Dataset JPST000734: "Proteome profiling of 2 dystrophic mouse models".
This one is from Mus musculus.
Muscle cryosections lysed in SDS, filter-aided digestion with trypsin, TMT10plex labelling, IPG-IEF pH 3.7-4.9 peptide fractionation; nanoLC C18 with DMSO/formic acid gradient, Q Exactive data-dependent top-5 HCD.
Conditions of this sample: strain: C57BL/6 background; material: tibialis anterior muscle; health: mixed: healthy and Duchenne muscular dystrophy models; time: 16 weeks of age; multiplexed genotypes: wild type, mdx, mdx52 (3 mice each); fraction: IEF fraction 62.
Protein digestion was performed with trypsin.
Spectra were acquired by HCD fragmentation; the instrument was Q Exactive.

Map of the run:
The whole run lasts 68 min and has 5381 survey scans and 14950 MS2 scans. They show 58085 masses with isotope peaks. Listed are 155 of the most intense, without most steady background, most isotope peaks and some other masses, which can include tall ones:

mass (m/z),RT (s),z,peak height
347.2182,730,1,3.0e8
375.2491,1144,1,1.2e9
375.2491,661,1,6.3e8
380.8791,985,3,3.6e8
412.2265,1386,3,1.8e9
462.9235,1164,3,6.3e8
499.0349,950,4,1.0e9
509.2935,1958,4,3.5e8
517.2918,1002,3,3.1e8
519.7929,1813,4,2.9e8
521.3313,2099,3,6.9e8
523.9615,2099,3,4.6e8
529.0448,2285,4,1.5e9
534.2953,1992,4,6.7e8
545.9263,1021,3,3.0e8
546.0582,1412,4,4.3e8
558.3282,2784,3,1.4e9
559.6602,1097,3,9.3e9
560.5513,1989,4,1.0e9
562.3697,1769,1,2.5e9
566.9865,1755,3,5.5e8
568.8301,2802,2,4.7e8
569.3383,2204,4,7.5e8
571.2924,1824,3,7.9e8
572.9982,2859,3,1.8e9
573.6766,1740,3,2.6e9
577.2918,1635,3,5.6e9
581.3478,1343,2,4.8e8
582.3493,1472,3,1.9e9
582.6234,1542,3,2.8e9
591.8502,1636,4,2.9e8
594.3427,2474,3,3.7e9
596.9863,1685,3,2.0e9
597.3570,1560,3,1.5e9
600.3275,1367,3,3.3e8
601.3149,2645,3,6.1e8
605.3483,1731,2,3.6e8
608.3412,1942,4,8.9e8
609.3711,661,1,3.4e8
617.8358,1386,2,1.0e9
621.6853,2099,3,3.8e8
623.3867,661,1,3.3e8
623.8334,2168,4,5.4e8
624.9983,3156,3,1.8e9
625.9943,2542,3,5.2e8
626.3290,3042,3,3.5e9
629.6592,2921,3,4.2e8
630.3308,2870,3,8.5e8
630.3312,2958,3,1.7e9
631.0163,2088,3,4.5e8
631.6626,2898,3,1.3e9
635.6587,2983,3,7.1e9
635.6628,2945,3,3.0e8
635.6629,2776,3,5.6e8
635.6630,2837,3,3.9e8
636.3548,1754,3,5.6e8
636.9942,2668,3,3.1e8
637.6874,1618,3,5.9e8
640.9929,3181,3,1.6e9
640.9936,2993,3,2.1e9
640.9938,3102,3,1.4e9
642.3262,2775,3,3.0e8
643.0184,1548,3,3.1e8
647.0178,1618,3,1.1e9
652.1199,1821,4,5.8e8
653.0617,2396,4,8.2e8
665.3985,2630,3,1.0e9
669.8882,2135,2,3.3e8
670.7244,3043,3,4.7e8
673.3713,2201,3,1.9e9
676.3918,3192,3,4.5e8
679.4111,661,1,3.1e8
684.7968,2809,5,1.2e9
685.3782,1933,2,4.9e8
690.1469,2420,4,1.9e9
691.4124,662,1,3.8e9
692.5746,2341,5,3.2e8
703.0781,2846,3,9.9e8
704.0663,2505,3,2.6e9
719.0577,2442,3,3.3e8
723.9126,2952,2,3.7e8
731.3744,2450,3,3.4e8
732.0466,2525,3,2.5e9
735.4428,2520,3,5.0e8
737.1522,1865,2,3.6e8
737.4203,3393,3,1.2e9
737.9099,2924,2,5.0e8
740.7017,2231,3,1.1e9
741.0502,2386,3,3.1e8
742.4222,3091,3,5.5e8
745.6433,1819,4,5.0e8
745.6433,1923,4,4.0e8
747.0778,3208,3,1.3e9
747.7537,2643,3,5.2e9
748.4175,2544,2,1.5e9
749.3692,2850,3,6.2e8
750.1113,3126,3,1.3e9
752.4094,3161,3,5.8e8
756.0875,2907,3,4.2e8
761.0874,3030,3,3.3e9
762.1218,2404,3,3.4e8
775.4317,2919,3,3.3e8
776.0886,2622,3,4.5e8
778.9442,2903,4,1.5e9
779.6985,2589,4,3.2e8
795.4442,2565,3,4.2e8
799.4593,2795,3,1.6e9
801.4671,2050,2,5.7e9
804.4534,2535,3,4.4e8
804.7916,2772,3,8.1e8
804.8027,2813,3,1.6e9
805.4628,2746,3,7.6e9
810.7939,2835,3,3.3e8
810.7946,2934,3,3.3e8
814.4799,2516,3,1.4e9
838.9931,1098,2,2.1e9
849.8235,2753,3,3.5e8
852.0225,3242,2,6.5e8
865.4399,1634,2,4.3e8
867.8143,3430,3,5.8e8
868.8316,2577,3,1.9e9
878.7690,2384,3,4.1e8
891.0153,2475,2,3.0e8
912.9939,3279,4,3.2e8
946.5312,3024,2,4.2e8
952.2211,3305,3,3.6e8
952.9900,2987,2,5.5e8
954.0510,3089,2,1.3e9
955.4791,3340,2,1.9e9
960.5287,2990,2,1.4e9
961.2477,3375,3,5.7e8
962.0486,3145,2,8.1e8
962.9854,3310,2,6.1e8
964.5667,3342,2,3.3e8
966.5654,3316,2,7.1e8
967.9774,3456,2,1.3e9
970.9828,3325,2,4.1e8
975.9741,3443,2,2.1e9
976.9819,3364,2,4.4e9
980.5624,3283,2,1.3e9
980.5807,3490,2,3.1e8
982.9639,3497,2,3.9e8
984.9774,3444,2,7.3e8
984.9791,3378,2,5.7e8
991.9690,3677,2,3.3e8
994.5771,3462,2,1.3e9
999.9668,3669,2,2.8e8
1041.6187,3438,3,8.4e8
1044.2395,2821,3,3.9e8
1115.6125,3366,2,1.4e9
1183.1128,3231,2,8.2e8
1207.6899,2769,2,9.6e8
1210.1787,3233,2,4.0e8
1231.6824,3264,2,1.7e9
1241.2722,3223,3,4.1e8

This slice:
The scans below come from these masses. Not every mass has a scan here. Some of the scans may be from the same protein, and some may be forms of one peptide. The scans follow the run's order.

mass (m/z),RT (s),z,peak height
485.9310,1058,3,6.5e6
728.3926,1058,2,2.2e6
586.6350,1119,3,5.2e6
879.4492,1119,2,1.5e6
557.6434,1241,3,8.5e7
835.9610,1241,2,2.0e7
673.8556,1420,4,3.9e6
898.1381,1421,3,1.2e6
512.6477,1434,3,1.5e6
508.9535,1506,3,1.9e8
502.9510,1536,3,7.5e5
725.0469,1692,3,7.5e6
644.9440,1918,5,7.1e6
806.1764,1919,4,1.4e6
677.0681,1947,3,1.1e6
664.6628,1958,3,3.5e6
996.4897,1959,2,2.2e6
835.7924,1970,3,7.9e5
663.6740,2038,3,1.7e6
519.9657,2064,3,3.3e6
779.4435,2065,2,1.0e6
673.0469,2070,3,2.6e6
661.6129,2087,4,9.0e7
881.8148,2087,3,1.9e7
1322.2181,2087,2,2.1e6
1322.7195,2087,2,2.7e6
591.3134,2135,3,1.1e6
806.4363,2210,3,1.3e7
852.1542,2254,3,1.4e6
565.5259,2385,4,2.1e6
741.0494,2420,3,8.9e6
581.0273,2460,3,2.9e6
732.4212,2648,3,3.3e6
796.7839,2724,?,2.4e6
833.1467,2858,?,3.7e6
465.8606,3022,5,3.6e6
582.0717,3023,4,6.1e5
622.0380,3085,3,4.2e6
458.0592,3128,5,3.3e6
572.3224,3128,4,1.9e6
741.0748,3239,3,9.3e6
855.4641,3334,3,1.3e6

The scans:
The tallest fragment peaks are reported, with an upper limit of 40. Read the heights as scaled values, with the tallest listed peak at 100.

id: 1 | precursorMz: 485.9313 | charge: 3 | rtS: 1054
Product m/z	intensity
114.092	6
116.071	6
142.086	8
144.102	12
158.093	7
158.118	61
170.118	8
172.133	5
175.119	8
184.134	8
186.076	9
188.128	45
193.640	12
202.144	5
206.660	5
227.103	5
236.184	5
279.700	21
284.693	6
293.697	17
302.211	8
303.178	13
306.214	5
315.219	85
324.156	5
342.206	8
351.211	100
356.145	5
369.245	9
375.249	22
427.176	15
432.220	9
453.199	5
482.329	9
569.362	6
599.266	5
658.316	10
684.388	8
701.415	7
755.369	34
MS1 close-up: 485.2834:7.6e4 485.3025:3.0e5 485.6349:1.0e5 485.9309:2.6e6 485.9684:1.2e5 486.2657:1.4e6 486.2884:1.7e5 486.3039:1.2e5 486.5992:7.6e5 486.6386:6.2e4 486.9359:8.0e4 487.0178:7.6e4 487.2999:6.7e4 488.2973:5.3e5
Match: [TMT6plex]-RLSDPPEEAGR
Confidence: secure, 99%
Other possibilities: nothing close
Source protein: COX assembly mitochondrial protein 2 homolog (Cmc2, Q8K199)
Peaks accounted for:
158.093,y(1)-NH3
175.119,y(1)
193.640,b(1)++
227.103,int(PE)
284.693,b(3)-H2O++
293.697,b(3)++
303.178,y(3)
324.156,int(PPE)
342.206,b(4)-H2O++
351.211,b(4)++
356.145,int(PEE)
432.220,y(4)
453.199,int(PPEE)
482.329,b(2)-NH3
569.362,b(3)-NH3
658.316,y(6)
684.388,b(4)-NH3
701.415,b(4)
755.369,y(7)

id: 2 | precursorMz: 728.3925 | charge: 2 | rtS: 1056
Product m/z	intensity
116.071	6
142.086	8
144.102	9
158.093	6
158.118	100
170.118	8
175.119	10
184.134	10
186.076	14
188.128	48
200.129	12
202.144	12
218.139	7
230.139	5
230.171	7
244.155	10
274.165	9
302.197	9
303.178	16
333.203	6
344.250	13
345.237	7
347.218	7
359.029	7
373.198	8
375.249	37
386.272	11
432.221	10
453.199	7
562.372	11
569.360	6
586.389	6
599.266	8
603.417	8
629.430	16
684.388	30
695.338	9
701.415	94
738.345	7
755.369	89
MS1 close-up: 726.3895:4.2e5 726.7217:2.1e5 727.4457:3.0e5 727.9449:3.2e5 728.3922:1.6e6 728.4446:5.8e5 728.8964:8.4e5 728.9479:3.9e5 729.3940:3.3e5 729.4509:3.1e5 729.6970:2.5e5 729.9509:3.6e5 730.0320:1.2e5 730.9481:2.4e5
The same neutral mass as scan 1, at another charge and at about the same time. Recurring here: scan 1's b(4), y(1), y(3), y(4) and y(7).
Match: [TMT6plex]-RLSDPPEEAGR
Confidence: secure, 99%
Other possibilities: nothing close
Source protein: COX assembly mitochondrial protein 2 homolog (Cmc2, Q8K199)
Peaks accounted for:
158.093,y(1)-NH3
175.119,y(1)
230.171,cleaved tag
303.178,y(3)
386.272,b(1)
432.221,y(4)
453.199,int(PPEE)
569.360,b(3)-NH3
586.389,b(3)
684.388,b(4)-NH3
701.415,b(4)
738.345,y(7)-NH3
755.369,y(7)

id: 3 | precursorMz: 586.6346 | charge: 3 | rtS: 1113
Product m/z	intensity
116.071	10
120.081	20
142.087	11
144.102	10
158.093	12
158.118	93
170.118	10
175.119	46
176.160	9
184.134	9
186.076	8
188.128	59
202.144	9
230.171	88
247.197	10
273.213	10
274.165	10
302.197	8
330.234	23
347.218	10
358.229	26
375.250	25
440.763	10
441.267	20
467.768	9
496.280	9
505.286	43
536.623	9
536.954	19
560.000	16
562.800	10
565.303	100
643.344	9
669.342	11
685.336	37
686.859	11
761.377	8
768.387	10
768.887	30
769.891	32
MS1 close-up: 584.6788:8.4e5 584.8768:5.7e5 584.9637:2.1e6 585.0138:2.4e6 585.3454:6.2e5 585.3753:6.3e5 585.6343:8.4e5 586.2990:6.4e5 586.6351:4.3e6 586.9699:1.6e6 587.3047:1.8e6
Match: [TMT6plex]-QM[Oxidation]EDEK[TMT6plex]NSFR
Confidence: secure, 99%
Other possibilities: nothing close
Source protein: Myosin-9 (Myh9, Q8VDD5)
Peaks accounted for:
120.081,F immonium
158.093,y(1)-NH3
175.119,y(1)
230.171,cleaved tag
330.234,a(1)
358.229,b(1)
440.763,y(5)++
441.267,b(2)-CH4SO
496.280,y(6)-H2O++
505.286,y(6)++
562.800,y(7)++
565.303,precursor-CH4SO+++
685.336,b(4)-CH4SO

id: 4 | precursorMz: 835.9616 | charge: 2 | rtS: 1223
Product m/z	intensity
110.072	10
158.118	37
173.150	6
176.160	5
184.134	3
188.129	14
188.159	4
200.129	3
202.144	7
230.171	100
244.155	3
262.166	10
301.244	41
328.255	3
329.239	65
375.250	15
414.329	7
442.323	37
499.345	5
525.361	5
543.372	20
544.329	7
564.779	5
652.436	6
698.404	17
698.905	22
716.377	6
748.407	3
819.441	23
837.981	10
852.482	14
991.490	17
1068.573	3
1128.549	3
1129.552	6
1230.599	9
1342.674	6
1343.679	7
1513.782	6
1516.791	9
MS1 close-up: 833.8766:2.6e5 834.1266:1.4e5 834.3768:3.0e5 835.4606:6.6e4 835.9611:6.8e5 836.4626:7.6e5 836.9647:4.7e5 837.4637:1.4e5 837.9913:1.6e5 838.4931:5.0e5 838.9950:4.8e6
Match: [TMT6plex]-VITHGDAK[TMT6plex]DQE
Confidence: secure, 99%
Other possibilities: nothing close
Source protein: Myosin regulatory light chain 11 (Myl11, P97457)
Peaks accounted for:
110.072,H immonium
230.171,cleaved tag
301.244,a(1)
329.239,b(1)
414.329,a(2)
442.323,b(2)
525.361,b(3)-H2O
543.372,b(3)
544.329,int(DAK[TMT6plex])
564.779,y(8)++
698.404,b(9)++
698.905,b(9)++ 13C
748.407,y(4)
819.441,y(5)
852.482,b(6)
991.490,y(7)
1128.549,y(8)
1342.674,y(10)
1343.679,y(10) 13C

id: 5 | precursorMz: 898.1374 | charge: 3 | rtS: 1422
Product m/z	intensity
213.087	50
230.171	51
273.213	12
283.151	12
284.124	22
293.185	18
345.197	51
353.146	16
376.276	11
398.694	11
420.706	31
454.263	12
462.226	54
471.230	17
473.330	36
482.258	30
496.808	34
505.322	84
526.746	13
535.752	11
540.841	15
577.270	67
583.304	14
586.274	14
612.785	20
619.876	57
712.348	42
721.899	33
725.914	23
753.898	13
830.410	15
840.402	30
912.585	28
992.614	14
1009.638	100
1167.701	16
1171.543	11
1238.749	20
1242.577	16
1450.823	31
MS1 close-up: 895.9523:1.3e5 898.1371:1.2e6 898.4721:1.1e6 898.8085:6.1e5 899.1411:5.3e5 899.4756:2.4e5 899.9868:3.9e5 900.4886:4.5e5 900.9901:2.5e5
Match: [TMT6plex]-DHTEQTETAPDASAPPSVRPK[TMT6plex]
Confidence: secure, 99%
Other possibilities: nothing close
Source protein: (E3-independent) E2 ubiquitin-conjugating enzyme UBE2O (Ube2o, Q6ZPJ3)
Peaks accounted for:
213.087,int(PD)
230.171,cleaved tag
283.151,b(3)-H2O++
284.124,int(APD)
345.197,b(1)
376.276,y(1)
420.706,b(5)++
454.263,a(2)
462.226,b(6)-H2O++
471.230,b(6)++
473.330,y(2)
482.258,b(2)
496.808,y(7)-NH3++
505.322,y(7)++
526.746,b(7)-H2O++
535.752,b(7)++
540.841,y(8)++
577.270,b(8)-H2O++
583.304,b(3)
586.274,b(8)++
612.785,b(9)-H2O++
619.876,y(10)++
712.348,b(4)
725.914,y(12)++
840.402,b(5)
912.585,y(6)
992.614,y(7)-NH3
1009.638,y(7)
1167.701,y(9)
1171.543,b(8)
1238.749,y(10)
1242.577,b(9)
1450.823,y(12)

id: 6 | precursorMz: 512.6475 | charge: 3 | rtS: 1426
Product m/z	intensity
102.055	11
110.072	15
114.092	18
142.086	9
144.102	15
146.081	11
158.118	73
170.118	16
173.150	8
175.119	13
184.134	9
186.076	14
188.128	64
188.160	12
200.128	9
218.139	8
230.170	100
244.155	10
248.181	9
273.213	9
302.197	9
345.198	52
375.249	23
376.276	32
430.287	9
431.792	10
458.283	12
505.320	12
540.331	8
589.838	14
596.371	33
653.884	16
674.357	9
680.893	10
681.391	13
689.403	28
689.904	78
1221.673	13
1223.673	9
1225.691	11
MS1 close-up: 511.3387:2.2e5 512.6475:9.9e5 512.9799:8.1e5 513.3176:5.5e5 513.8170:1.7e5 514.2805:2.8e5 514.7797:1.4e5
Match: [TMT6plex]-DISEK[TMT6plex]EK[TMT6plex]
Confidence: probable, 85%
Other possibilities: [TMT6plex]-DLSEK[TMT6plex]EK[TMT6plex] (outside chance, 15%)
Leucine and isoleucine cannot be told apart here.
Source protein: Protein ERGIC-53 (Lman1, Q9D0F3) (or a close relative)
Peaks accounted for (best match):
102.055,E immonium
230.170,cleaved tag
244.155,y(2)-H2O++
345.198,b(1)
376.276,y(1)
430.287,a(2)
431.792,y(3)++
458.283,b(2)
505.320,y(2)
596.371,y(6)++
674.357,b(4)

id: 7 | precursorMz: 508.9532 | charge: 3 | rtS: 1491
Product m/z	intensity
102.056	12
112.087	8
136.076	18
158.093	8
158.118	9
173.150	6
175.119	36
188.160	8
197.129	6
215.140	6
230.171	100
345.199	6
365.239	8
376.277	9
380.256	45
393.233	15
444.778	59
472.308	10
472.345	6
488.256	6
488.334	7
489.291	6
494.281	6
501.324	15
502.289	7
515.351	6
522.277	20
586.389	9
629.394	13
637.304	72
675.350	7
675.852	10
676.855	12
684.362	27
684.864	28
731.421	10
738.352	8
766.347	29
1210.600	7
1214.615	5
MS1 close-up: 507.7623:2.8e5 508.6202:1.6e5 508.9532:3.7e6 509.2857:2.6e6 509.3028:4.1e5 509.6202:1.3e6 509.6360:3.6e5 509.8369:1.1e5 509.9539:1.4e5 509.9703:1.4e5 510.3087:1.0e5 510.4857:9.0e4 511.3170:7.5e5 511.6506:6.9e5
Match: [TMT6plex]-YEDEINK[TMT6plex]R
Confidence: secure, 99%
Other possibilities: nothing close
Source protein: Keratin, type II cytoskeletal 1 (KRT1, P04264, Homo sapiens) (or a close relative), a common contaminant
Peaks accounted for:
102.056,E immonium
112.087,R-NH3 immonium
136.076,Y immonium
158.093,y(1)-NH3
175.119,y(1)
230.171,cleaved tag
365.239,a(1)
380.256,y(4)++
393.233,b(1)
444.778,y(5)++
472.308,int(NK[TMT6plex])
494.281,a(2)
502.289,y(6)++
515.351,y(2)-NH3
522.277,b(2)
629.394,y(3)-NH3
637.304,b(3)
738.352,a(4)
766.347,b(4)

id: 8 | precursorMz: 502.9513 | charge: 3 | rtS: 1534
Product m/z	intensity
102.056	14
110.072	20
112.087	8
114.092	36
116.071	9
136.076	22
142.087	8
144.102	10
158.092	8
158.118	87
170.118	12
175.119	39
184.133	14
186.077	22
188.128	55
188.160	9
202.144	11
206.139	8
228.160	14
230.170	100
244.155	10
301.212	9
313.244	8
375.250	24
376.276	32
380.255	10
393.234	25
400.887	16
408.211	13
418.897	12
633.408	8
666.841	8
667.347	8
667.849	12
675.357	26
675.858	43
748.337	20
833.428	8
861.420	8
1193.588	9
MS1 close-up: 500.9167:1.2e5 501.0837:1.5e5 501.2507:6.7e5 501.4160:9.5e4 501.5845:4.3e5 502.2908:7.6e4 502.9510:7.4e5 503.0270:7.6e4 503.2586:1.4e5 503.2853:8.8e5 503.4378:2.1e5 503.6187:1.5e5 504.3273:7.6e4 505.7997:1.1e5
Compared with scan 7, this peptide measures about 18.01 Da lighter. The peaks in common include that scan's b(1), y(1) and y(4)++. Shifted by that mass: scan 7's b(4) to 748.337.
Match: [TMT6plex]-YED[Dehydrated]EINK[TMT6plex]R
Confidence: favoured, 80%
Other possibilities: [TMT6plex]-YEDE[Dehydrated]INK[TMT6plex]R (outside chance, 5%); [TMT6plex]-YE[Dehydrated]DEINK[TMT6plex]R (outside chance, 5%)
The fragments leave the site open.
Source protein: Keratin, type II cytoskeletal 1 (KRT1, P04264, Homo sapiens) (or a close relative), a common contaminant
Peaks accounted for (best match):
102.056,E immonium
112.087,R-NH3 immonium
136.076,Y immonium
158.092,y(1)-NH3
175.119,y(1)
230.170,cleaved tag
380.255,y(4)++
393.234,b(1)
748.337,b(4)
833.428,a(5)
861.420,b(5)

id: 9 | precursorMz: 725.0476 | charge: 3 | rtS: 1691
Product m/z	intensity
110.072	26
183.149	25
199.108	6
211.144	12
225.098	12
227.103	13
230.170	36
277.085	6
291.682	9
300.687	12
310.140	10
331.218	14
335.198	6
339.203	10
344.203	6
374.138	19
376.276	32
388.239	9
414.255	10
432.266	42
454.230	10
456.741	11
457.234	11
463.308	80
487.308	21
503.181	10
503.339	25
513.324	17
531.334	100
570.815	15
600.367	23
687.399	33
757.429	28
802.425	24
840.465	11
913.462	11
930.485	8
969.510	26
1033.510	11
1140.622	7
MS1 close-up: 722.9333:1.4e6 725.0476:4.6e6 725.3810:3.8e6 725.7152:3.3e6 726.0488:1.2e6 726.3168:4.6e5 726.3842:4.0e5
Match: [TMT6plex]-TTVPEM[Oxidation]EPLQDSHSK[TMT6plex]
Confidence: secure, 99%
Other possibilities: nothing close
Source protein: Peripherin (Prph, P15331)
Peaks accounted for:
110.072,H immonium
183.149,int(PL-CO)
199.108,int(PE-CO)
211.144,int(PL)
225.098,int(SH)
227.103,int(PE)
230.170,cleaved tag
277.085,int(EM[Oxidation])
291.682,y(3)-H2O++
300.687,y(3)++
331.218,b(1)
335.198,y(4)-H2O++
339.203,int(PLQ)
344.203,y(4)++
374.138,int(PEM[Oxidation])
376.276,y(1)
414.255,b(2)-H2O
432.266,b(2)
454.230,int(PLQD)
456.741,y(6)-H2O++
457.234,y(6)-NH3++
463.308,y(2)
503.181,int(PEM[Oxidation]E)
503.339,a(3)
513.324,b(3)-H2O
531.334,b(3)
570.815,y(8)++
600.367,y(3)
687.399,y(4)
757.429,b(5)
802.425,y(5)
840.465,b(6)-CH4SO
913.462,y(6)-NH3
930.485,y(6)
969.510,b(7)-CH4SO
1033.510,b(7)
1140.622,y(8)

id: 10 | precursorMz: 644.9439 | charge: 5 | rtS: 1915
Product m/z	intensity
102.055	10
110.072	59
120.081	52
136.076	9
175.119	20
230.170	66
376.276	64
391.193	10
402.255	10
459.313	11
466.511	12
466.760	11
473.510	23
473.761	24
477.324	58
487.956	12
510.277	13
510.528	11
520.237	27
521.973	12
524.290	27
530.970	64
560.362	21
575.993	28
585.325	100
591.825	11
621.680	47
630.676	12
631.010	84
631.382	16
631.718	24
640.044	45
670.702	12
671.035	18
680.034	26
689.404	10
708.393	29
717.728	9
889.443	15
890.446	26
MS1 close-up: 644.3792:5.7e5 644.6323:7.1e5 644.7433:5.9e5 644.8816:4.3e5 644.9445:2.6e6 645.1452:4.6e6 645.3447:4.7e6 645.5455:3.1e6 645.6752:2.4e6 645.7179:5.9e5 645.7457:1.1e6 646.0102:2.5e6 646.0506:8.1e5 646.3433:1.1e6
Match: [TMT6plex]-K[TMT6plex]SEEDGK[TMT6plex]EYHFISTEEM[Oxidation]TK[TMT6plex]
Confidence: secure, 98%
Other possibilities: nothing close
Source protein: 55 kDa erythrocyte membrane protein (Mpp1, P70290)
Peaks accounted for:
102.055,E immonium
110.072,H immonium
120.081,F immonium
136.076,Y immonium
230.170,cleaved tag
376.276,y(1)
402.255,b(3)++
459.313,y(2)-H2O
477.324,y(2)
487.956,b(7)+++
524.290,b(5)++
530.970,b(8)+++
560.362,y(3)-CH4SO
585.325,b(9)+++
631.010,b(10)+++
680.034,b(11)+++
689.404,y(4)-CH4SO
717.728,b(12)+++

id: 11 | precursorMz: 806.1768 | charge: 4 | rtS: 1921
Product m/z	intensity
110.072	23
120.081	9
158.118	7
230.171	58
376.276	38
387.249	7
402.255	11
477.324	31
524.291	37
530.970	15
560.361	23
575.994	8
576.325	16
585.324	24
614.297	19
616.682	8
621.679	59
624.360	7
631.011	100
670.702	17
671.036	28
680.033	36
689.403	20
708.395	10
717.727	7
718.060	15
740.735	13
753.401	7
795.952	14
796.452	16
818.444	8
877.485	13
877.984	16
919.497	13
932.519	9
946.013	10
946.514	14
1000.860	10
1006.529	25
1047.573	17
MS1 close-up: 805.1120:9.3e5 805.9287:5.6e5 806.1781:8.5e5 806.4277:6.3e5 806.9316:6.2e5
Match: [TMT6plex]-K[TMT6plex]SEEDGK[TMT6plex]EYHFISTEEM[Oxidation]TK[TMT6plex] selected as M+1
Confidence: secure, 99%
Other possibilities: nothing close
Source protein: 55 kDa erythrocyte membrane protein (Mpp1, P70290)
Peaks accounted for:
110.072,H immonium
120.081,F immonium
230.171,cleaved tag
376.276,y(1)
402.255,b(3)++
477.324,y(2)
524.291,b(5)++
530.970,b(8)+++
560.361,y(3)-CH4SO
585.324,b(9)+++
624.360,y(3)
631.011,b(10)+++
680.033,b(11)+++
689.403,y(4)-CH4SO
717.727,b(12)+++
718.060,b(12)+++ 13C
753.401,y(4)
795.952,b(8)++
796.452,b(8)++ 13C
818.444,y(5)-CH4SO
877.485,b(9)++
877.984,b(9)++ 13C
919.497,y(6)-CH4SO
946.013,b(10)++
946.514,b(10)++ 13C
1006.529,y(7)-CH4SO
1047.573,b(5)

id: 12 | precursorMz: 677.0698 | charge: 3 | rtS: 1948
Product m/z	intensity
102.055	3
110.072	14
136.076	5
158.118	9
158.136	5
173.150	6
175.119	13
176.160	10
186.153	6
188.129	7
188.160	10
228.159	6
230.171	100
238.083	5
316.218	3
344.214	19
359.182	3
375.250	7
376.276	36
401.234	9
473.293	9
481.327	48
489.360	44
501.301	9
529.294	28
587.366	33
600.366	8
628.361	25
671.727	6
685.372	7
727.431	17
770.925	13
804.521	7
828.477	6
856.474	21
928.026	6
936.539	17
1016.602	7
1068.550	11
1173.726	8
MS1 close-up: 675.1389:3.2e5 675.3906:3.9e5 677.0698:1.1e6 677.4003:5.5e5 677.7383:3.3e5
Match: [TMT6plex]-NGQVVEPDK[TMT6plex]DLK[TMT6plex]
Confidence: secure, 99%
Other possibilities: nothing close
Source protein: Zinc finger CCCH type containing 7B (Zc3h7b, F8VPP8)
Peaks accounted for:
102.055,E immonium
230.171,cleaved tag
316.218,a(1)
344.214,b(1)
376.276,y(1)
401.234,b(2)
473.293,int(DK[TMT6plex])
481.327,y(4)++
489.360,y(2)
501.301,a(3)
529.294,b(3)
587.366,y(6)++
600.366,a(4)
628.361,b(4)
685.372,int(PDK[TMT6plex]D)
727.431,b(5)
770.925,b(10)++
828.477,a(6)
856.474,b(6)
1068.550,b(8)
1173.726,y(6)

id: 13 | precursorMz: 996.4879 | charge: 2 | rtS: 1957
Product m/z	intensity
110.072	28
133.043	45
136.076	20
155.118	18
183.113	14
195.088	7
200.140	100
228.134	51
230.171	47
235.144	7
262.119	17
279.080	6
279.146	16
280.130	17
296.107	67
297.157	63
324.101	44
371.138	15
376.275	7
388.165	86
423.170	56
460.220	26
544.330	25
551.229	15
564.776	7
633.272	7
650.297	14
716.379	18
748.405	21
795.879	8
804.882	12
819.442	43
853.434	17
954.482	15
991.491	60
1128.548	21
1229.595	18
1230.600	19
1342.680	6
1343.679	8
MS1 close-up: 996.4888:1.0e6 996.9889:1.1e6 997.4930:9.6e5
Compared with scan 4, this peptide measures about 321.05 Da heavier. Shared peaks include scan 4's y(4), y(5), y(7), y(8), y(8)++ and y(10). Shifted by that mass: scan 4's b(1) to 650.297 (b(5) here).
Match: NIC[Carbamidomethyl]YVITHGDAK[TMT6plex]DQE
Confidence: secure, 98%
Other possibilities: nothing close
Source protein: Myosin regulatory light chain 11 (Myl11, P97457)
Peaks accounted for:
110.072,H immonium
133.043,C(cam) immonium
136.076,Y immonium
195.088,int(HG)
200.140,a(2)
228.134,b(2)
230.171,cleaved tag
296.107,int(C[Carbamidomethyl]Y-CO)
324.101,int(C[Carbamidomethyl]Y)
371.138,b(3)-NH3
388.165,b(3)
423.170,int(C[Carbamidomethyl]YV)
544.330,int(DAK[TMT6plex])
551.229,b(4)
564.776,y(8)++
633.272,b(5)-NH3
650.297,b(5)
748.405,y(4)
819.442,y(5)
991.491,y(7)
1128.548,y(8)
1229.595,y(9)
1230.600,y(9) 13C
1342.680,y(10)
1343.679,y(10) 13C

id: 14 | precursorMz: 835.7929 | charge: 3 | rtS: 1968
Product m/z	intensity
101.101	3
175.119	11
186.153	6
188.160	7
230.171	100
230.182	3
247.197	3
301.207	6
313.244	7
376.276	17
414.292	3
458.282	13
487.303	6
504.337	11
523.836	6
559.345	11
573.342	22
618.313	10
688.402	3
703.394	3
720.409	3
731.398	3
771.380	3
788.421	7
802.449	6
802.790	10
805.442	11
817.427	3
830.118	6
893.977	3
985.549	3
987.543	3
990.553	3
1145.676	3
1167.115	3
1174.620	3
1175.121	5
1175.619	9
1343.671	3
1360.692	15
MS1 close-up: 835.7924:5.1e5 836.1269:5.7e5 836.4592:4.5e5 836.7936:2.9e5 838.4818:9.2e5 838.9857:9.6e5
Match: [TMT6plex]-K[Succinyl]C[Carbamidomethyl]IGK[TMT6plex]PGGSLDNSEQK[TMT6plex]
Confidence: probable, 90%
Other possibilities: nothing close
Source protein: Mitochondrial import inner membrane translocase subunit Tim13 (Timm13, P62075)
Peaks accounted for:
230.171,cleaved tag
376.276,y(1)
458.282,b(1)
487.303,y(2)-NH3
504.337,y(2)
573.342,b(5)++
618.313,b(2)
688.402,int(C[Carbamidomethyl]IGK[TMT6plex])
720.409,y(4)
731.398,b(3)
788.421,b(4)
817.427,y(5)-NH3
830.118,precursor-NH3+++
1145.676,b(5)
1343.671,y(11)-NH3
1360.692,y(11)

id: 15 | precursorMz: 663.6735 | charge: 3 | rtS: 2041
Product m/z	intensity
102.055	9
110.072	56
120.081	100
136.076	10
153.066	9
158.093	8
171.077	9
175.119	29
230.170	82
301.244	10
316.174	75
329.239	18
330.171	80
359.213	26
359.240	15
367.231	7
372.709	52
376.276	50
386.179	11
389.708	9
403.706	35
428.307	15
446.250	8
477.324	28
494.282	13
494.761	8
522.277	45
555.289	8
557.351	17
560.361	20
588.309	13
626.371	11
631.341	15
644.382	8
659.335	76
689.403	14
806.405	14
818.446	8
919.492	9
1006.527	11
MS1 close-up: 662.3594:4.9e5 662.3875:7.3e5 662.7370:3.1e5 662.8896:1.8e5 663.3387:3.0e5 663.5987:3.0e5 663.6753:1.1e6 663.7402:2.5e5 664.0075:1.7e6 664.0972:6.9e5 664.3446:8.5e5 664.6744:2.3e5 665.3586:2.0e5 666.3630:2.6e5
Match: [TMT6plex]-EYHFISTEEM[Oxidation]TK[TMT6plex]
Confidence: secure, 99%
Other possibilities: nothing close
Source protein: 55 kDa erythrocyte membrane protein (Mpp1, P70290)
Peaks accounted for:
102.055,E immonium
110.072,H immonium
120.081,F immonium
136.076,Y immonium
230.170,cleaved tag
330.171,b(3)++
359.213,b(1)
376.276,y(1)
403.706,b(4)++
477.324,y(2)
494.282,a(2)
494.761,b(6)-H2O++
522.277,b(2)
560.361,y(3)-CH4SO
631.341,a(3)
659.335,b(3)
689.403,y(4)-CH4SO
806.405,b(4)
818.446,y(5)-CH4SO
919.492,b(5)
1006.527,b(6)

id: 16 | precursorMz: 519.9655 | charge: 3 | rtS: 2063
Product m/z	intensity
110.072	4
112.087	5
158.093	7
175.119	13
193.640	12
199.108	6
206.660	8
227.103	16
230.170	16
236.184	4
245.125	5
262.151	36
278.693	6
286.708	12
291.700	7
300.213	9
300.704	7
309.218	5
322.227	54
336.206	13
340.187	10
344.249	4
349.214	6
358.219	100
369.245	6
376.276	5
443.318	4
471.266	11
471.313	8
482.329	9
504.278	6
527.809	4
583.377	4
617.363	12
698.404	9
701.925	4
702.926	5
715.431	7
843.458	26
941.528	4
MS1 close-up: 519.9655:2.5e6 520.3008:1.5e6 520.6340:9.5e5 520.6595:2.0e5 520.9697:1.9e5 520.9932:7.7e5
Match: [TMT6plex]-RITDPEILESR
Confidence: secure, 99%
Other possibilities: nothing close
Source protein: 5-oxoprolinase (Oplah, Q8K010)
Peaks accounted for:
112.087,R-NH3 immonium
158.093,y(1)-NH3
175.119,y(1)
193.640,b(1)++
199.108,int(PE-CO)
227.103,int(PE)
230.170,cleaved tag
245.125,y(2)-NH3
262.151,y(2)
291.700,b(3)-H2O++
300.704,b(3)++
340.187,int(PEI)
349.214,b(4)-H2O++
358.219,b(4)++
471.266,b(6)++
482.329,b(2)-NH3
504.278,y(4)
527.809,b(7)++
583.377,b(3)-NH3
617.363,y(5)
698.404,b(4)-NH3
715.431,b(4)
843.458,y(7)
941.528,b(6)

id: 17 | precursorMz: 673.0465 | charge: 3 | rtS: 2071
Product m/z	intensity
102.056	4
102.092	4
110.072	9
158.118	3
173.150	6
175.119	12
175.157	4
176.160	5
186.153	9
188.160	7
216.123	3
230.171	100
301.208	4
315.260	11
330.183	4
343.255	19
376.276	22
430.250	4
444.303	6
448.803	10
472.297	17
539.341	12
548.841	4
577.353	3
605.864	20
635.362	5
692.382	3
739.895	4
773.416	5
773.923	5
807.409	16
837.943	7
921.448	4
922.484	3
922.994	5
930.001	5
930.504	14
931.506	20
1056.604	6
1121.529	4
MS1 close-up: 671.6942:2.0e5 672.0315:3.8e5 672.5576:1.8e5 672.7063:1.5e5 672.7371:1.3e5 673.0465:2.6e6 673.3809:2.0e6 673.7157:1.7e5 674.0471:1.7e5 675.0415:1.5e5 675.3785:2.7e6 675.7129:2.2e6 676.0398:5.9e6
Match: [TMT6plex]-LEYGDNAEK[TMT6plex]YK[TMT6plex]
Confidence: secure, 99%
Other possibilities: nothing close
Source protein: RNA transcription, translation and transport factor protein (RTRAF, Q9CQE8)
Peaks accounted for:
102.056,E immonium
230.171,cleaved tag
315.260,a(1)
343.255,b(1)
376.276,y(1)
444.303,a(2)
448.803,y(3)++
472.297,b(2)
539.341,y(2)
548.841,y(5)++
605.864,y(6)++
635.362,b(3)
692.382,b(4)
739.895,b(9)++
773.416,y(9)++
773.923,y(9)++ 13C
807.409,b(5)
837.943,y(10)++
921.448,b(6)
1121.529,b(8)

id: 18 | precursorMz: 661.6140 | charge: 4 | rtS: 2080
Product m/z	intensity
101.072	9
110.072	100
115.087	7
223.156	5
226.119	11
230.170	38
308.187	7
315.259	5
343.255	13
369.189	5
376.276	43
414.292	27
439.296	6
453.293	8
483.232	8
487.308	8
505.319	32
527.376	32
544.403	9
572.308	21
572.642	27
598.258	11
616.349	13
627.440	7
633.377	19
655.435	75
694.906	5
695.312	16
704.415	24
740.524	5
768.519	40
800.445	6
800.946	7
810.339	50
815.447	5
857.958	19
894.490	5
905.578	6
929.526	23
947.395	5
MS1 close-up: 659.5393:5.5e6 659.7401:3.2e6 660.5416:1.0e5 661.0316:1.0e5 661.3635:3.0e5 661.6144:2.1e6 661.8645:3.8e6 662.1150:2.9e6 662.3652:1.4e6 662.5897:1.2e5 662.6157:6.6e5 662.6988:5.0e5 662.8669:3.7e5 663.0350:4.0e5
Match: [TMT6plex]-LALQLHPDRNPDDPQAQEK[TMT6plex]
Confidence: secure, 99%
Other possibilities: nothing close
Source protein: DnaJ homolog subfamily B member 11 (Dnajb11, Q99KV1)
Peaks accounted for:
101.072,Q immonium
110.072,H immonium
226.119,int(PQ)
230.170,cleaved tag
308.187,y(3)-H2O++
315.259,a(1)
343.255,b(1)
369.189,int(PDR)
376.276,y(1)
414.292,b(2)
453.293,b(6)++
483.232,int(PDRN)
487.308,y(2)-H2O
505.319,y(2)
527.376,b(3)
572.308,b(13)+++
572.642,b(13)+++ 13C
616.349,y(3)-NH3
627.440,a(4)
633.377,y(3)
655.435,b(4)
695.312,int(PDRNPD)
704.415,y(4)
740.524,a(5)
768.519,b(5)
800.445,b(12)++
800.946,b(12)++ 13C
815.447,y(5)-NH3
857.958,b(13)++
905.578,b(6)
929.526,y(6)

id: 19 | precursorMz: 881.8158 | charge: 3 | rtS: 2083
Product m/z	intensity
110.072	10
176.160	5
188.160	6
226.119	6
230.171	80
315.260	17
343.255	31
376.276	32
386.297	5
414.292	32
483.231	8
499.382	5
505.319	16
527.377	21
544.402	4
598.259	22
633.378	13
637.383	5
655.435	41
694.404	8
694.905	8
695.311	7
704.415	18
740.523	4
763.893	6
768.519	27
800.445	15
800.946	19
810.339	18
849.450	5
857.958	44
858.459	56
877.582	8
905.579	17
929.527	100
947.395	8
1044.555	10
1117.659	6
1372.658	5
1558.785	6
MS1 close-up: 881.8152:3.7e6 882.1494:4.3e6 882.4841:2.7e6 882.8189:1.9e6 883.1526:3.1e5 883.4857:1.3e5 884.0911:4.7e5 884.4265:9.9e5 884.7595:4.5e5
The same neutral mass as scan 18, in a different charge state and at about the same time. Recurring here: scan 18's b(6), b(12)++, b(13)++, y(1), y(2), y(3), y(4) and y(6).
Match: [TMT6plex]-LALQLHPDRNPDDPQAQEK[TMT6plex]
Confidence: secure, 99%
Other possibilities: nothing close
Source protein: DnaJ homolog subfamily B member 11 (Dnajb11, Q99KV1)
Peaks accounted for:
110.072,H immonium
226.119,int(PQ)
230.171,cleaved tag
315.260,a(1)
343.255,b(1)
376.276,y(1)
386.297,a(2)
414.292,b(2)
483.231,int(PDRN)
499.382,a(3)
505.319,y(2)
527.377,b(3)
633.378,y(3)
637.383,b(9)++
655.435,b(4)
694.404,b(10)++
694.905,b(10)++ 13C
695.311,int(PDRNPD)
704.415,y(4)
740.523,a(5)
763.893,y(11)++
768.519,b(5)
800.445,b(12)++
800.946,b(12)++ 13C
849.450,b(13)-NH3++
857.958,b(13)++
858.459,b(13)++ 13C
877.582,a(6)
905.579,b(6)
929.527,y(6)
1044.555,y(7)
1117.659,b(8)

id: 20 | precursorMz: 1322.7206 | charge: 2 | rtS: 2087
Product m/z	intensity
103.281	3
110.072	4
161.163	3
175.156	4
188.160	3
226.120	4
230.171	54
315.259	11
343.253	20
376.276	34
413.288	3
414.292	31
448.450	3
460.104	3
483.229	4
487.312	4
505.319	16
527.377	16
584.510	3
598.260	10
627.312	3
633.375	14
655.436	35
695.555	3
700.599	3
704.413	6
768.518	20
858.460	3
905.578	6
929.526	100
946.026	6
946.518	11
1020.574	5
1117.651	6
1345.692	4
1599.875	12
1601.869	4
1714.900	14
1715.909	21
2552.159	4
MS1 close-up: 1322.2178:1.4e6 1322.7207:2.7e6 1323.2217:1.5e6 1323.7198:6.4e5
Match: [TMT6plex]-LALQLHPDRNPDDPQAQEK[TMT6plex] selected as M+1
Confidence: secure, 99%
Other possibilities: nothing close
Source protein: DnaJ homolog subfamily B member 11 (Dnajb11, Q99KV1)
Peaks accounted for:
110.072,H immonium
226.120,int(PQ)
230.171,cleaved tag
315.259,a(1)
343.253,b(1)
376.276,y(1)
414.292,b(2)
483.229,int(PDRN)
487.312,y(2)-H2O
505.319,y(2)
527.377,b(3)
633.375,y(3)
655.436,b(4)
704.413,y(4)
768.518,b(5)
905.578,b(6)
929.526,y(6)
1117.651,b(8)
1599.875,b(12)
1714.900,b(13)
1715.909,b(13) 13C

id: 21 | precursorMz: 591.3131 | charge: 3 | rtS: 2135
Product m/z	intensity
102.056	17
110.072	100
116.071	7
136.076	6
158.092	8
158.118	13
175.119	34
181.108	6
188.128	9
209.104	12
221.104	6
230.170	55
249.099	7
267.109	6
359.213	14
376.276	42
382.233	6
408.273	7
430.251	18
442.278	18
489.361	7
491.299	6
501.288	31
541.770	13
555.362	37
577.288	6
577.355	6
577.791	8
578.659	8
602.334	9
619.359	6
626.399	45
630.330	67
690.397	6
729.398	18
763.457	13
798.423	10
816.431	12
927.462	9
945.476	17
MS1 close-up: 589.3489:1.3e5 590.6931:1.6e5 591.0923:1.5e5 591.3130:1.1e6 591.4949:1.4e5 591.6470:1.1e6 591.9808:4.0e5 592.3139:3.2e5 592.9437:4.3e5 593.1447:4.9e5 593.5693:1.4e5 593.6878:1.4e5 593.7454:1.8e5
Match: [TMT6plex]-EAAEVSEHAIM[Oxidation]LAR
Confidence: secure, 99%
Other possibilities: nothing close
Source protein: HEAT repeat-containing protein 5A (Heatr5a, Q5PRF0)
Peaks accounted for:
102.056,E immonium
110.072,H immonium
158.092,y(1)-NH3
175.119,y(1)
181.108,int(HA-CO)
209.104,int(HA)
230.170,cleaved tag
249.099,int(EH-H2O)
267.109,int(EH)
359.213,b(1)
430.251,b(2)
442.278,y(4)-CH4SO
501.288,b(3)
541.770,b(8)++
555.362,y(5)-CH4SO
577.288,b(9)++
602.334,y(5)-NH3
619.359,y(5)
626.399,y(6)-CH4SO
630.330,b(4)
690.397,y(6)
729.398,b(5)
763.457,y(7)-CH4SO
798.423,b(6)-H2O
816.431,b(6)
927.462,b(7)-H2O
945.476,b(7)

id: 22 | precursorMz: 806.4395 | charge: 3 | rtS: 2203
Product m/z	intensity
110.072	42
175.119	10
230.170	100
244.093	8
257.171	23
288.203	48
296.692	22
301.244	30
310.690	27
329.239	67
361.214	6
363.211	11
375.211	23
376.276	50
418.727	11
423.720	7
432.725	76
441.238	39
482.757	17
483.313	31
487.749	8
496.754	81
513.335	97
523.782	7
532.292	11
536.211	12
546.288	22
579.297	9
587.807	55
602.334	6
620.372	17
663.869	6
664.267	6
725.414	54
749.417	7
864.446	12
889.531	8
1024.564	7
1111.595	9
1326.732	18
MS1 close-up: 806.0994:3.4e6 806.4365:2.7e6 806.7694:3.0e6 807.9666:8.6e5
Match: [TMT6plex]-VPGHEDQVTISGLEPDHK[TMT6plex] selected as M+1
Confidence: secure, 99%
Other possibilities: nothing close
Source protein: Tenascin XB (Tnxb, A0A5F8MPH8)
Peaks accounted for:
110.072,H immonium
230.170,cleaved tag
244.093,int(DQ)
257.171,y(2)++
301.244,a(1)
310.690,b(4)++
329.239,b(1)
363.211,y(4)++
375.211,b(5)++
376.276,y(1)
418.727,y(5)-H2O++
423.720,b(6)-H2O++
432.725,b(6)++
483.313,b(3)
487.749,b(7)-H2O++
496.754,b(7)++
513.335,y(2)
536.211,int(PGHED)
546.288,b(8)++
587.807,b(9)-H2O++
620.372,b(4)
664.267,int(PGHEDQ)
725.414,y(4)
749.417,b(5)
864.446,b(6)
1024.564,y(7)
1111.595,y(8)

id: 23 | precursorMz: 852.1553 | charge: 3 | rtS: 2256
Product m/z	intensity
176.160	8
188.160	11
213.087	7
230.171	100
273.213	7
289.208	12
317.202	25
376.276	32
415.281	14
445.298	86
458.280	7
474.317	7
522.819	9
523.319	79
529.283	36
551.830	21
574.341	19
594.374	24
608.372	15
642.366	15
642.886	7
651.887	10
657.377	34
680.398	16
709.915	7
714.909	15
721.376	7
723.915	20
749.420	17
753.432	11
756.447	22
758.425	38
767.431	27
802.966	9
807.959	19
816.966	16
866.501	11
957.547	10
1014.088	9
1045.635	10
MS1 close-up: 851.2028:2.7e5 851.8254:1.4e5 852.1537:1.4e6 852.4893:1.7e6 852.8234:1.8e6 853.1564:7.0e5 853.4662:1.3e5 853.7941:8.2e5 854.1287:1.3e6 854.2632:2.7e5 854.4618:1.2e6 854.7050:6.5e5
Match: [TMT6plex]-SPDLPNAAQAQK[TMT6plex]EEQLK[TMT6plex]
Confidence: probable, 90%
Other possibilities: nothing close
Source protein: SWI/SNF-related matrix-associated actin-dependent regulator of chromatin subfamily A member 5 (Smarca5, Q91ZW3)
Peaks accounted for:
230.171,cleaved tag
289.208,a(1)
317.202,b(1)
376.276,y(1)
529.283,b(3)
608.372,y(6)-NH3++
642.366,b(4)

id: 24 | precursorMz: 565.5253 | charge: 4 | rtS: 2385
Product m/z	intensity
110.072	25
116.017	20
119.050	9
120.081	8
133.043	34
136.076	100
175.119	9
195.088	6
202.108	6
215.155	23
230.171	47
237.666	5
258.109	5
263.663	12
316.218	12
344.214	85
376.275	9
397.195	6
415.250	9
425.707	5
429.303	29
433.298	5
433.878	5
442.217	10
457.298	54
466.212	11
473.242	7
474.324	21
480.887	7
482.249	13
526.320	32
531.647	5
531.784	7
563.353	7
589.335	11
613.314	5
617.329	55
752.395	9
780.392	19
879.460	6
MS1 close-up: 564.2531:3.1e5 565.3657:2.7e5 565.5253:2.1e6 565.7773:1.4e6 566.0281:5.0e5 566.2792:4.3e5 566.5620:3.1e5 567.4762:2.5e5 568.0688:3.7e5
Match: [TMT6plex]-NIC[Carbamidomethyl]YVITHGDAK[TMT6plex]DQE plus a calcium ion in place of two protons (+37.947 Da), site not determined
Confidence: uncertain, 40%
Other possibilities: another sequence or form (uncertain, 60%)
Source protein: Myosin regulatory light chain 11 (Myl11, P97457), if the peptide is right
Peaks accounted for:
110.072,H immonium
133.043,C(cam) immonium
136.076,Y immonium
195.088,int(HG)
230.171,cleaved tag
258.109,y(2)-H2O
316.218,a(1)
344.214,b(1)
429.303,a(2)
457.298,b(2)
589.335,a(3)
617.329,b(3)
752.395,a(4)
780.392,b(4)
879.460,b(5)

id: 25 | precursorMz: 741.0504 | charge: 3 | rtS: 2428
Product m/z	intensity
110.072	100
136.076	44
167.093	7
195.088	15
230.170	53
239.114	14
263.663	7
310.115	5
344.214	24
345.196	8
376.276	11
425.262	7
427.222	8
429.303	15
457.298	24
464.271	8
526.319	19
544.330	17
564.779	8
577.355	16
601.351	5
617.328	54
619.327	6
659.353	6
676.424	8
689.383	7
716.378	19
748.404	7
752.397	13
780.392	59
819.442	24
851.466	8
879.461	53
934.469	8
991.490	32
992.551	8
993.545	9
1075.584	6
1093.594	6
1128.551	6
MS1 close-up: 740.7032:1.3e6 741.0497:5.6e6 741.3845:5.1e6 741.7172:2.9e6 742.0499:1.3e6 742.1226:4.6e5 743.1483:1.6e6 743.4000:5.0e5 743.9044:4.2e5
Against scan 13, the neutral mass is about 229.17 Da heavier. Shared peaks include scan 13's y(4), y(5), y(7), y(8) and y(8)++. Moved by the same mass: that scan's b(2) to 457.298, b(3) to 617.328, b(4) to 780.392, b(5) to 879.461.
Match: [TMT6plex]-NIC[Carbamidomethyl]YVITHGDAK[TMT6plex]DQE
Confidence: secure, 99%
Other possibilities: nothing close
Source protein: Myosin regulatory light chain 11 (Myl11, P97457)
Peaks accounted for:
110.072,H immonium
136.076,Y immonium
167.093,int(HG-CO)
195.088,int(HG)
230.170,cleaved tag
239.114,int(TH)
310.115,int(HGD)
344.214,b(1)
429.303,a(2)
457.298,b(2)
544.330,int(DAK[TMT6plex])
564.779,y(8)++
601.351,int(K[TMT6plex]DQ)
617.328,b(3)
659.353,int(DAK[TMT6plex]D)
748.404,y(4)
752.397,a(4)
780.392,b(4)
819.442,y(5)
851.466,a(5)
879.461,b(5)
934.469,y(6)
991.490,y(7)
992.551,b(6)
993.545,b(6) 13C
1075.584,b(7)-H2O
1093.594,b(7)
1128.551,y(8)

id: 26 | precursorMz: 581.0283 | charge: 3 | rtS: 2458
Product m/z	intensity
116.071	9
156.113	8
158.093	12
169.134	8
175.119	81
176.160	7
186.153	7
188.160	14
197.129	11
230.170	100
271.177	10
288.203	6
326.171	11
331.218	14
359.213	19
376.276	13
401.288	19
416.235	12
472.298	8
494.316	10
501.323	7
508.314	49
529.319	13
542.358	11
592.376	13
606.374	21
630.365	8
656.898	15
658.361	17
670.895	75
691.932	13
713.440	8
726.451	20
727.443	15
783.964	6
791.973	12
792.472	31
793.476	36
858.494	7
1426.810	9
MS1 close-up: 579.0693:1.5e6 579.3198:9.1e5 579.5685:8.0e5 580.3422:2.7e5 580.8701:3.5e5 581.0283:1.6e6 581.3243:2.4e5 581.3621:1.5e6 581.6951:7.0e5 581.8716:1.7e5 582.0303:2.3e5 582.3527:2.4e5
Match: [TMT6plex]-EGLEK[TMT6plex]PVEIIR
Confidence: secure, 99%
Other possibilities: nothing close
Source protein: Probable ATP-dependent RNA helicase DDX20 (Ddx20, Q9JJY4)
Peaks accounted for:
158.093,y(1)-NH3
169.134,int(PV-CO)
175.119,y(1)
197.129,int(PV)
230.170,cleaved tag
271.177,y(2)-NH3
288.203,y(2)
326.171,int(PVE)
331.218,a(1)
359.213,b(1)
401.288,y(3)
416.235,b(2)
501.323,a(3)
508.314,b(5)++
529.319,b(3)
542.358,y(7)++
606.374,b(7)++
630.365,a(4)
658.361,b(4)
670.895,b(8)++
691.932,y(10)++
726.451,y(6)
727.443,b(9)++

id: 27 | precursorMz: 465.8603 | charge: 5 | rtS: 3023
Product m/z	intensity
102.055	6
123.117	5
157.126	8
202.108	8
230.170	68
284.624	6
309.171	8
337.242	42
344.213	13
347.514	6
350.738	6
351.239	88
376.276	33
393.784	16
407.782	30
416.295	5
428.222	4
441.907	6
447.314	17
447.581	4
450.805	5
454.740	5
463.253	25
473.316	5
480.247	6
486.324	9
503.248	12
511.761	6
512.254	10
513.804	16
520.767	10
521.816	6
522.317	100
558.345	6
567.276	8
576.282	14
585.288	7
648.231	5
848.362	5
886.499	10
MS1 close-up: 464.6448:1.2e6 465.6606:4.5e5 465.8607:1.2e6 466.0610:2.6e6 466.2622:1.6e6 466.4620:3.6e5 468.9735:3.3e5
Match: [TMT6plex]-NK[TMT6plex]LNDLEDALQQAK[TMT6plex] with a calcium ion in place of two protons (+37.947 Da); the site is not settled
Confidence: probable, 90%
Other possibilities: nothing close
Source protein: Keratin, type II cytoskeletal 1 (KRT1, P04264, Homo sapiens) (or a close relative), a common contaminant
Peaks accounted for:
102.055,E immonium
230.170,cleaved tag
344.213,b(1)
351.239,b(2)++
376.276,y(1)
407.782,b(3)++
447.314,y(2)
511.761,y(7)-H2O++
512.254,y(7)-NH3++
513.804,b(5)-NH3++
520.767,y(7)++
522.317,b(5)++
558.345,y(3)-NH3
576.282,y(8)-H2O++
585.288,y(8)++

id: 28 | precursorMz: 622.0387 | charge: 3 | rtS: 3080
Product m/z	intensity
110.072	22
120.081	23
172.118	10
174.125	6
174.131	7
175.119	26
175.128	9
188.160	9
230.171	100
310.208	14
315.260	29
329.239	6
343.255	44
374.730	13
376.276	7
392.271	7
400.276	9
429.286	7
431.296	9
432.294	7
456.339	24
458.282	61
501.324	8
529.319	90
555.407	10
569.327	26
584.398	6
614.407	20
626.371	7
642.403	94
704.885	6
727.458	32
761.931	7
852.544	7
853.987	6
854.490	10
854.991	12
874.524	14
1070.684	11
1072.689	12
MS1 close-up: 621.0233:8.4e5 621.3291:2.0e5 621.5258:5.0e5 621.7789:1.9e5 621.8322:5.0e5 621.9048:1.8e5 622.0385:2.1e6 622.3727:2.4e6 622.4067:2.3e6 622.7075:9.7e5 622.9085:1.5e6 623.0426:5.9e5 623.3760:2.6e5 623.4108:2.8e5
Match: [TMT6plex]-LLVGDFIEESK[TMT6plex]R
Confidence: secure, 99%
Other possibilities: nothing close
Source protein: Vacuolar protein sorting 13D (Vps13d, B1ART2)
Peaks accounted for:
120.081,F immonium
175.119,y(1)
230.171,cleaved tag
310.208,y(3)++
315.260,a(1)
343.255,b(1)
374.730,y(4)++
456.339,b(2)
555.407,b(3)
569.327,y(7)++
704.885,y(10)++
727.458,b(5)
874.524,b(6)

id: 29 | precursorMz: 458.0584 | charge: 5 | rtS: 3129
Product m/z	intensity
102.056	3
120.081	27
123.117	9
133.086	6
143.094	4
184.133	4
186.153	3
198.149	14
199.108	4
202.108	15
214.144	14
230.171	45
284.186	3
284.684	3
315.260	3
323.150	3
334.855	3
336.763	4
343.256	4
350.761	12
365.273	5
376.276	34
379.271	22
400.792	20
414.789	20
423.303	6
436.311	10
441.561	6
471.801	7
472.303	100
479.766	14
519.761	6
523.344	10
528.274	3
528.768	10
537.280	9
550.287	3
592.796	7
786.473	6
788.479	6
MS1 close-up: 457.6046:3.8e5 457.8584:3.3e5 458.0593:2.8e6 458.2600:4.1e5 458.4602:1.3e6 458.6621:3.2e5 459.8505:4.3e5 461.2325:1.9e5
Match: [TMT6plex]-LK[TMT6plex]GADPEDVITGAFK[TMT6plex] + a calcium ion in place of two protons (+37.947 Da) (site open)
Confidence: probable, 90%
Other possibilities: nothing close
Source protein: Myosin regulatory light chain 11 (Myl11, P97457)
Peaks accounted for:
120.081,F immonium
230.171,cleaved tag
315.260,a(1)
343.256,b(1)
350.761,b(2)++
376.276,y(1)
379.271,b(3)++
414.789,b(4)++
472.303,b(5)++
523.344,y(2)

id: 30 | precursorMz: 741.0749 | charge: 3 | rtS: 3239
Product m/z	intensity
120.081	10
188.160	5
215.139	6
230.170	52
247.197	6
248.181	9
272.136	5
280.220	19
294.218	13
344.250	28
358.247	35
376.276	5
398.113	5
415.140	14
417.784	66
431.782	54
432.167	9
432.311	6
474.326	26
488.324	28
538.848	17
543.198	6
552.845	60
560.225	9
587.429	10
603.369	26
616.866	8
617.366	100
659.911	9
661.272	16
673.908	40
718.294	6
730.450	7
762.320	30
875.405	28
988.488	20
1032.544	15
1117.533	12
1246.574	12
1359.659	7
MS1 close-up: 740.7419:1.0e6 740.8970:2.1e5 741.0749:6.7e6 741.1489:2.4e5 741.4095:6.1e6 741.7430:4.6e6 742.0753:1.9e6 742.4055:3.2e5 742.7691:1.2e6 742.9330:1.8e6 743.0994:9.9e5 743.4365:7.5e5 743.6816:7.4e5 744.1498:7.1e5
Match: [TMT6plex]-K[TMT6plex]QFLEELLTTQC[Carbamidomethyl]D[Dehydrated]R
Confidence: probable, 85%
Other possibilities: another sequence or form (outside chance, 15%)
Source protein: Myosin regulatory light chain 11 (Myl11, P97457)
Peaks accounted for:
120.081,F immonium
215.139,int(LT)
230.170,cleaved tag
272.136,y(2)
294.218,b(1)++
358.247,b(2)++
415.140,y(3)-NH3
431.782,b(3)++
432.167,y(3)
488.324,b(4)++
543.198,y(4)-NH3
552.845,b(5)++
560.225,y(4)
587.429,b(1)
617.366,b(6)++
661.272,y(5)
673.908,b(7)++
730.450,b(8)++
762.320,y(6)
875.405,y(7)
988.488,y(8)
1117.533,y(9)
1246.574,y(10)
1359.659,y(11)

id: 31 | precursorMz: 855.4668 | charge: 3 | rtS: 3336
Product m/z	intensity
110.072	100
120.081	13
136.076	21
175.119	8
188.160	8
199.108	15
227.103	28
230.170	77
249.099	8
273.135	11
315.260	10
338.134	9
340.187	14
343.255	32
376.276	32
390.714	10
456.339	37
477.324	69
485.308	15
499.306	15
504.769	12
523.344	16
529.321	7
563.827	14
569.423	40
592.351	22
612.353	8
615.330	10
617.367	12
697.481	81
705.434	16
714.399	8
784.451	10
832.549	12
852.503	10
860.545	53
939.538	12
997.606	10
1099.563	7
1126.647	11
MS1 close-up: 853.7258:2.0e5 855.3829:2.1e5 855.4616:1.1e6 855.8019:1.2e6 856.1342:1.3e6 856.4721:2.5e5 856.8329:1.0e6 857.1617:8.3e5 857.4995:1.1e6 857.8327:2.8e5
Match: [TMT6plex]-LLIQYHEPELC[Carbamidomethyl]SFLDTK[TMT6plex]
Confidence: secure, 99%
Other possibilities: nothing close
Source protein: TBC1 domain family member 23 (Tbc1d23, Q8K0F1)
Peaks accounted for:
110.072,H immonium
120.081,F immonium
136.076,Y immonium
199.108,int(EP-CO)
227.103,int(EP)
230.170,cleaved tag
315.260,a(1)
340.187,int(PEL)
343.255,b(1)
376.276,y(1)
456.339,b(2)
477.324,y(2)
499.306,b(6)++
563.827,b(7)++
569.423,b(3)
592.351,y(3)
612.353,b(8)++
697.481,b(4)
705.434,y(4)
832.549,a(5)
852.503,y(5)
860.545,b(5)
939.538,y(6)
997.606,b(6)
1099.563,y(7)
1126.647,b(7)

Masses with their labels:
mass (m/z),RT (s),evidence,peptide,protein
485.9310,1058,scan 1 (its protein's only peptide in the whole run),[TMT6plex]-RLSDPPEEAGR,Cmc2 (rests on one peptide)
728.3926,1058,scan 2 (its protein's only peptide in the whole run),[TMT6plex]-RLSDPPEEAGR,Cmc2 (rests on one peptide)
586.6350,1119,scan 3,[TMT6plex]-QM[Oxidation]EDEK[TMT6plex]NSFR,Myh9
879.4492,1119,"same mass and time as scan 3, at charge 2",[TMT6plex]-QM[Oxidation]EDEK[TMT6plex]NSFR,Myh9
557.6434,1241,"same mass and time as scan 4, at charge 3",[TMT6plex]-VITHGDAK[TMT6plex]DQE,Myl11
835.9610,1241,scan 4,[TMT6plex]-VITHGDAK[TMT6plex]DQE,Myl11
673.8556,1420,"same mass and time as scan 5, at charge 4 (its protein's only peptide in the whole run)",[TMT6plex]-DHTEQTETAPDASAPPSVRPK[TMT6plex],Ube2o (rests on one peptide)
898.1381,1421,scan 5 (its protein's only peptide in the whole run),[TMT6plex]-DHTEQTETAPDASAPPSVRPK[TMT6plex],Ube2o (rests on one peptide)
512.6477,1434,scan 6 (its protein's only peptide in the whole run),[TMT6plex]-DISEK[TMT6plex]EK[TMT6plex],Lman1 (or a close relative) (rests on one peptide)
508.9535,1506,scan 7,[TMT6plex]-YEDEINK[TMT6plex]R,"KRT1 of Homo sapiens (or a close relative), a contaminant"
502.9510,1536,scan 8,[TMT6plex]-YED[Dehydrated]EINK[TMT6plex]R (site uncertain),"KRT1 of Homo sapiens (or a close relative), a contaminant"
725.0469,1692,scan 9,[TMT6plex]-TTVPEM[Oxidation]EPLQDSHSK[TMT6plex],Prph
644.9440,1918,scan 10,[TMT6plex]-K[TMT6plex]SEEDGK[TMT6plex]EYHFISTEEM[Oxidation]TK[TMT6plex],Mpp1
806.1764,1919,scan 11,[TMT6plex]-K[TMT6plex]SEEDGK[TMT6plex]EYHFISTEEM[Oxidation]TK[TMT6plex] selected as M+1,Mpp1
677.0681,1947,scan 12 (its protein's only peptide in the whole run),[TMT6plex]-NGQVVEPDK[TMT6plex]DLK[TMT6plex],Zc3h7b (rests on one peptide)
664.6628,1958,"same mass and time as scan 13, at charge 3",NIC[Carbamidomethyl]YVITHGDAK[TMT6plex]DQE,Myl11
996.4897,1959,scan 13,NIC[Carbamidomethyl]YVITHGDAK[TMT6plex]DQE,Myl11
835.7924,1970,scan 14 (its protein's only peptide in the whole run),[TMT6plex]-K[Succinyl]C[Carbamidomethyl]IGK[TMT6plex]PGGSLDNSEQK[TMT6plex],Timm13 (rests on one peptide)
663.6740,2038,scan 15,[TMT6plex]-EYHFISTEEM[Oxidation]TK[TMT6plex],Mpp1
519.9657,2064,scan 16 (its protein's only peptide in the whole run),[TMT6plex]-RITDPEILESR,Oplah (rests on one peptide)
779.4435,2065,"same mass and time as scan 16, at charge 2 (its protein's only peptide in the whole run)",[TMT6plex]-RITDPEILESR,Oplah (rests on one peptide)
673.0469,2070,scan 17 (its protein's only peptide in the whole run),[TMT6plex]-LEYGDNAEK[TMT6plex]YK[TMT6plex],RTRAF (rests on one peptide)
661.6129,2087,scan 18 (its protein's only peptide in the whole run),[TMT6plex]-LALQLHPDRNPDDPQAQEK[TMT6plex],Dnajb11 (rests on one peptide)
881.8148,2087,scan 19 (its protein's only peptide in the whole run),[TMT6plex]-LALQLHPDRNPDDPQAQEK[TMT6plex],Dnajb11 (rests on one peptide)
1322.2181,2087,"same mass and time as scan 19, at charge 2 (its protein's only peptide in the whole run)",[TMT6plex]-LALQLHPDRNPDDPQAQEK[TMT6plex],Dnajb11 (rests on one peptide)
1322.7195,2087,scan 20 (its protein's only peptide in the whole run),[TMT6plex]-LALQLHPDRNPDDPQAQEK[TMT6plex] selected as M+1,Dnajb11 (rests on one peptide)
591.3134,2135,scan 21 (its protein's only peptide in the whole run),[TMT6plex]-EAAEVSEHAIM[Oxidation]LAR,Heatr5a (rests on one peptide)
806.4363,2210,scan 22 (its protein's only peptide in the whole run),[TMT6plex]-VPGHEDQVTISGLEPDHK[TMT6plex] selected as M+1,Tnxb (rests on one peptide)
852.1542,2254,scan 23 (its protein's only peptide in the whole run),[TMT6plex]-SPDLPNAAQAQK[TMT6plex]EEQLK[TMT6plex],Smarca5 (rests on one peptide)
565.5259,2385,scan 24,[TMT6plex]-NIC[Carbamidomethyl]YVITHGDAK[TMT6plex]DQE with a calcium ion in place of two protons (+37.947 Da); the site is not settled (only a guess),"Myl11, if the peptide is right"
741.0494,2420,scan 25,[TMT6plex]-NIC[Carbamidomethyl]YVITHGDAK[TMT6plex]DQE,Myl11
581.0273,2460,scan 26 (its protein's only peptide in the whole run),[TMT6plex]-EGLEK[TMT6plex]PVEIIR,Ddx20 (rests on one peptide)
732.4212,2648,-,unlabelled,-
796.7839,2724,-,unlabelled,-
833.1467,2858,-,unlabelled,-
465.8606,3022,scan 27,"[TMT6plex]-NK[TMT6plex]LNDLEDALQQAK[TMT6plex] plus a calcium ion in place of two protons (+37.947 Da), site not determined","KRT1 of Homo sapiens (or a close relative), a contaminant"
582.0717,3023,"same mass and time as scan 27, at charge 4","[TMT6plex]-NK[TMT6plex]LNDLEDALQQAK[TMT6plex] and a calcium ion in place of two protons (+37.947 Da), position not fixed by the fragments","KRT1 of Homo sapiens (or a close relative), a contaminant"
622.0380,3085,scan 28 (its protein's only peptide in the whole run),[TMT6plex]-LLVGDFIEESK[TMT6plex]R,Vps13d (rests on one peptide)
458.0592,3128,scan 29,[TMT6plex]-LK[TMT6plex]GADPEDVITGAFK[TMT6plex] with a calcium ion in place of two protons (+37.947 Da); the site is not settled,Myl11
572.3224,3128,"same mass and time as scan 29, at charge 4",[TMT6plex]-LK[TMT6plex]GADPEDVITGAFK[TMT6plex] with a calcium ion in place of two protons (+37.947 Da) (unlocalised),Myl11
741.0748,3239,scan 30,[TMT6plex]-K[TMT6plex]QFLEELLTTQC[Carbamidomethyl]D[Dehydrated]R,Myl11
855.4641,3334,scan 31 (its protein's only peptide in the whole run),[TMT6plex]-LLIQYHEPELC[Carbamidomethyl]SFLDTK[TMT6plex],Tbc1d23 (rests on one peptide)

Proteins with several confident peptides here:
- Scans 4, 13, 25, 29 and 30: 4 peptides of Myosin regulatory light chain 11 (Myl11, P97457). These scans cover residues 91-105, 117-130 and 155-169 of its 169 residues. Scan 24 may belong here too.
- Scans 7, 8 and 27: 2 peptides of Keratin, type II cytoskeletal 1 (KRT1, P04264, Homo sapiens), a common contaminant. These scans cover residues 270-277 and 442-455 of its 644 residues. 1 of the peptides could also come from a close relative.
- Scans 10, 11 and 15: 2 peptides of 55 kDa erythrocyte membrane protein (Mpp1, P70290). These scans cover residues 323-341 of its 466 residues.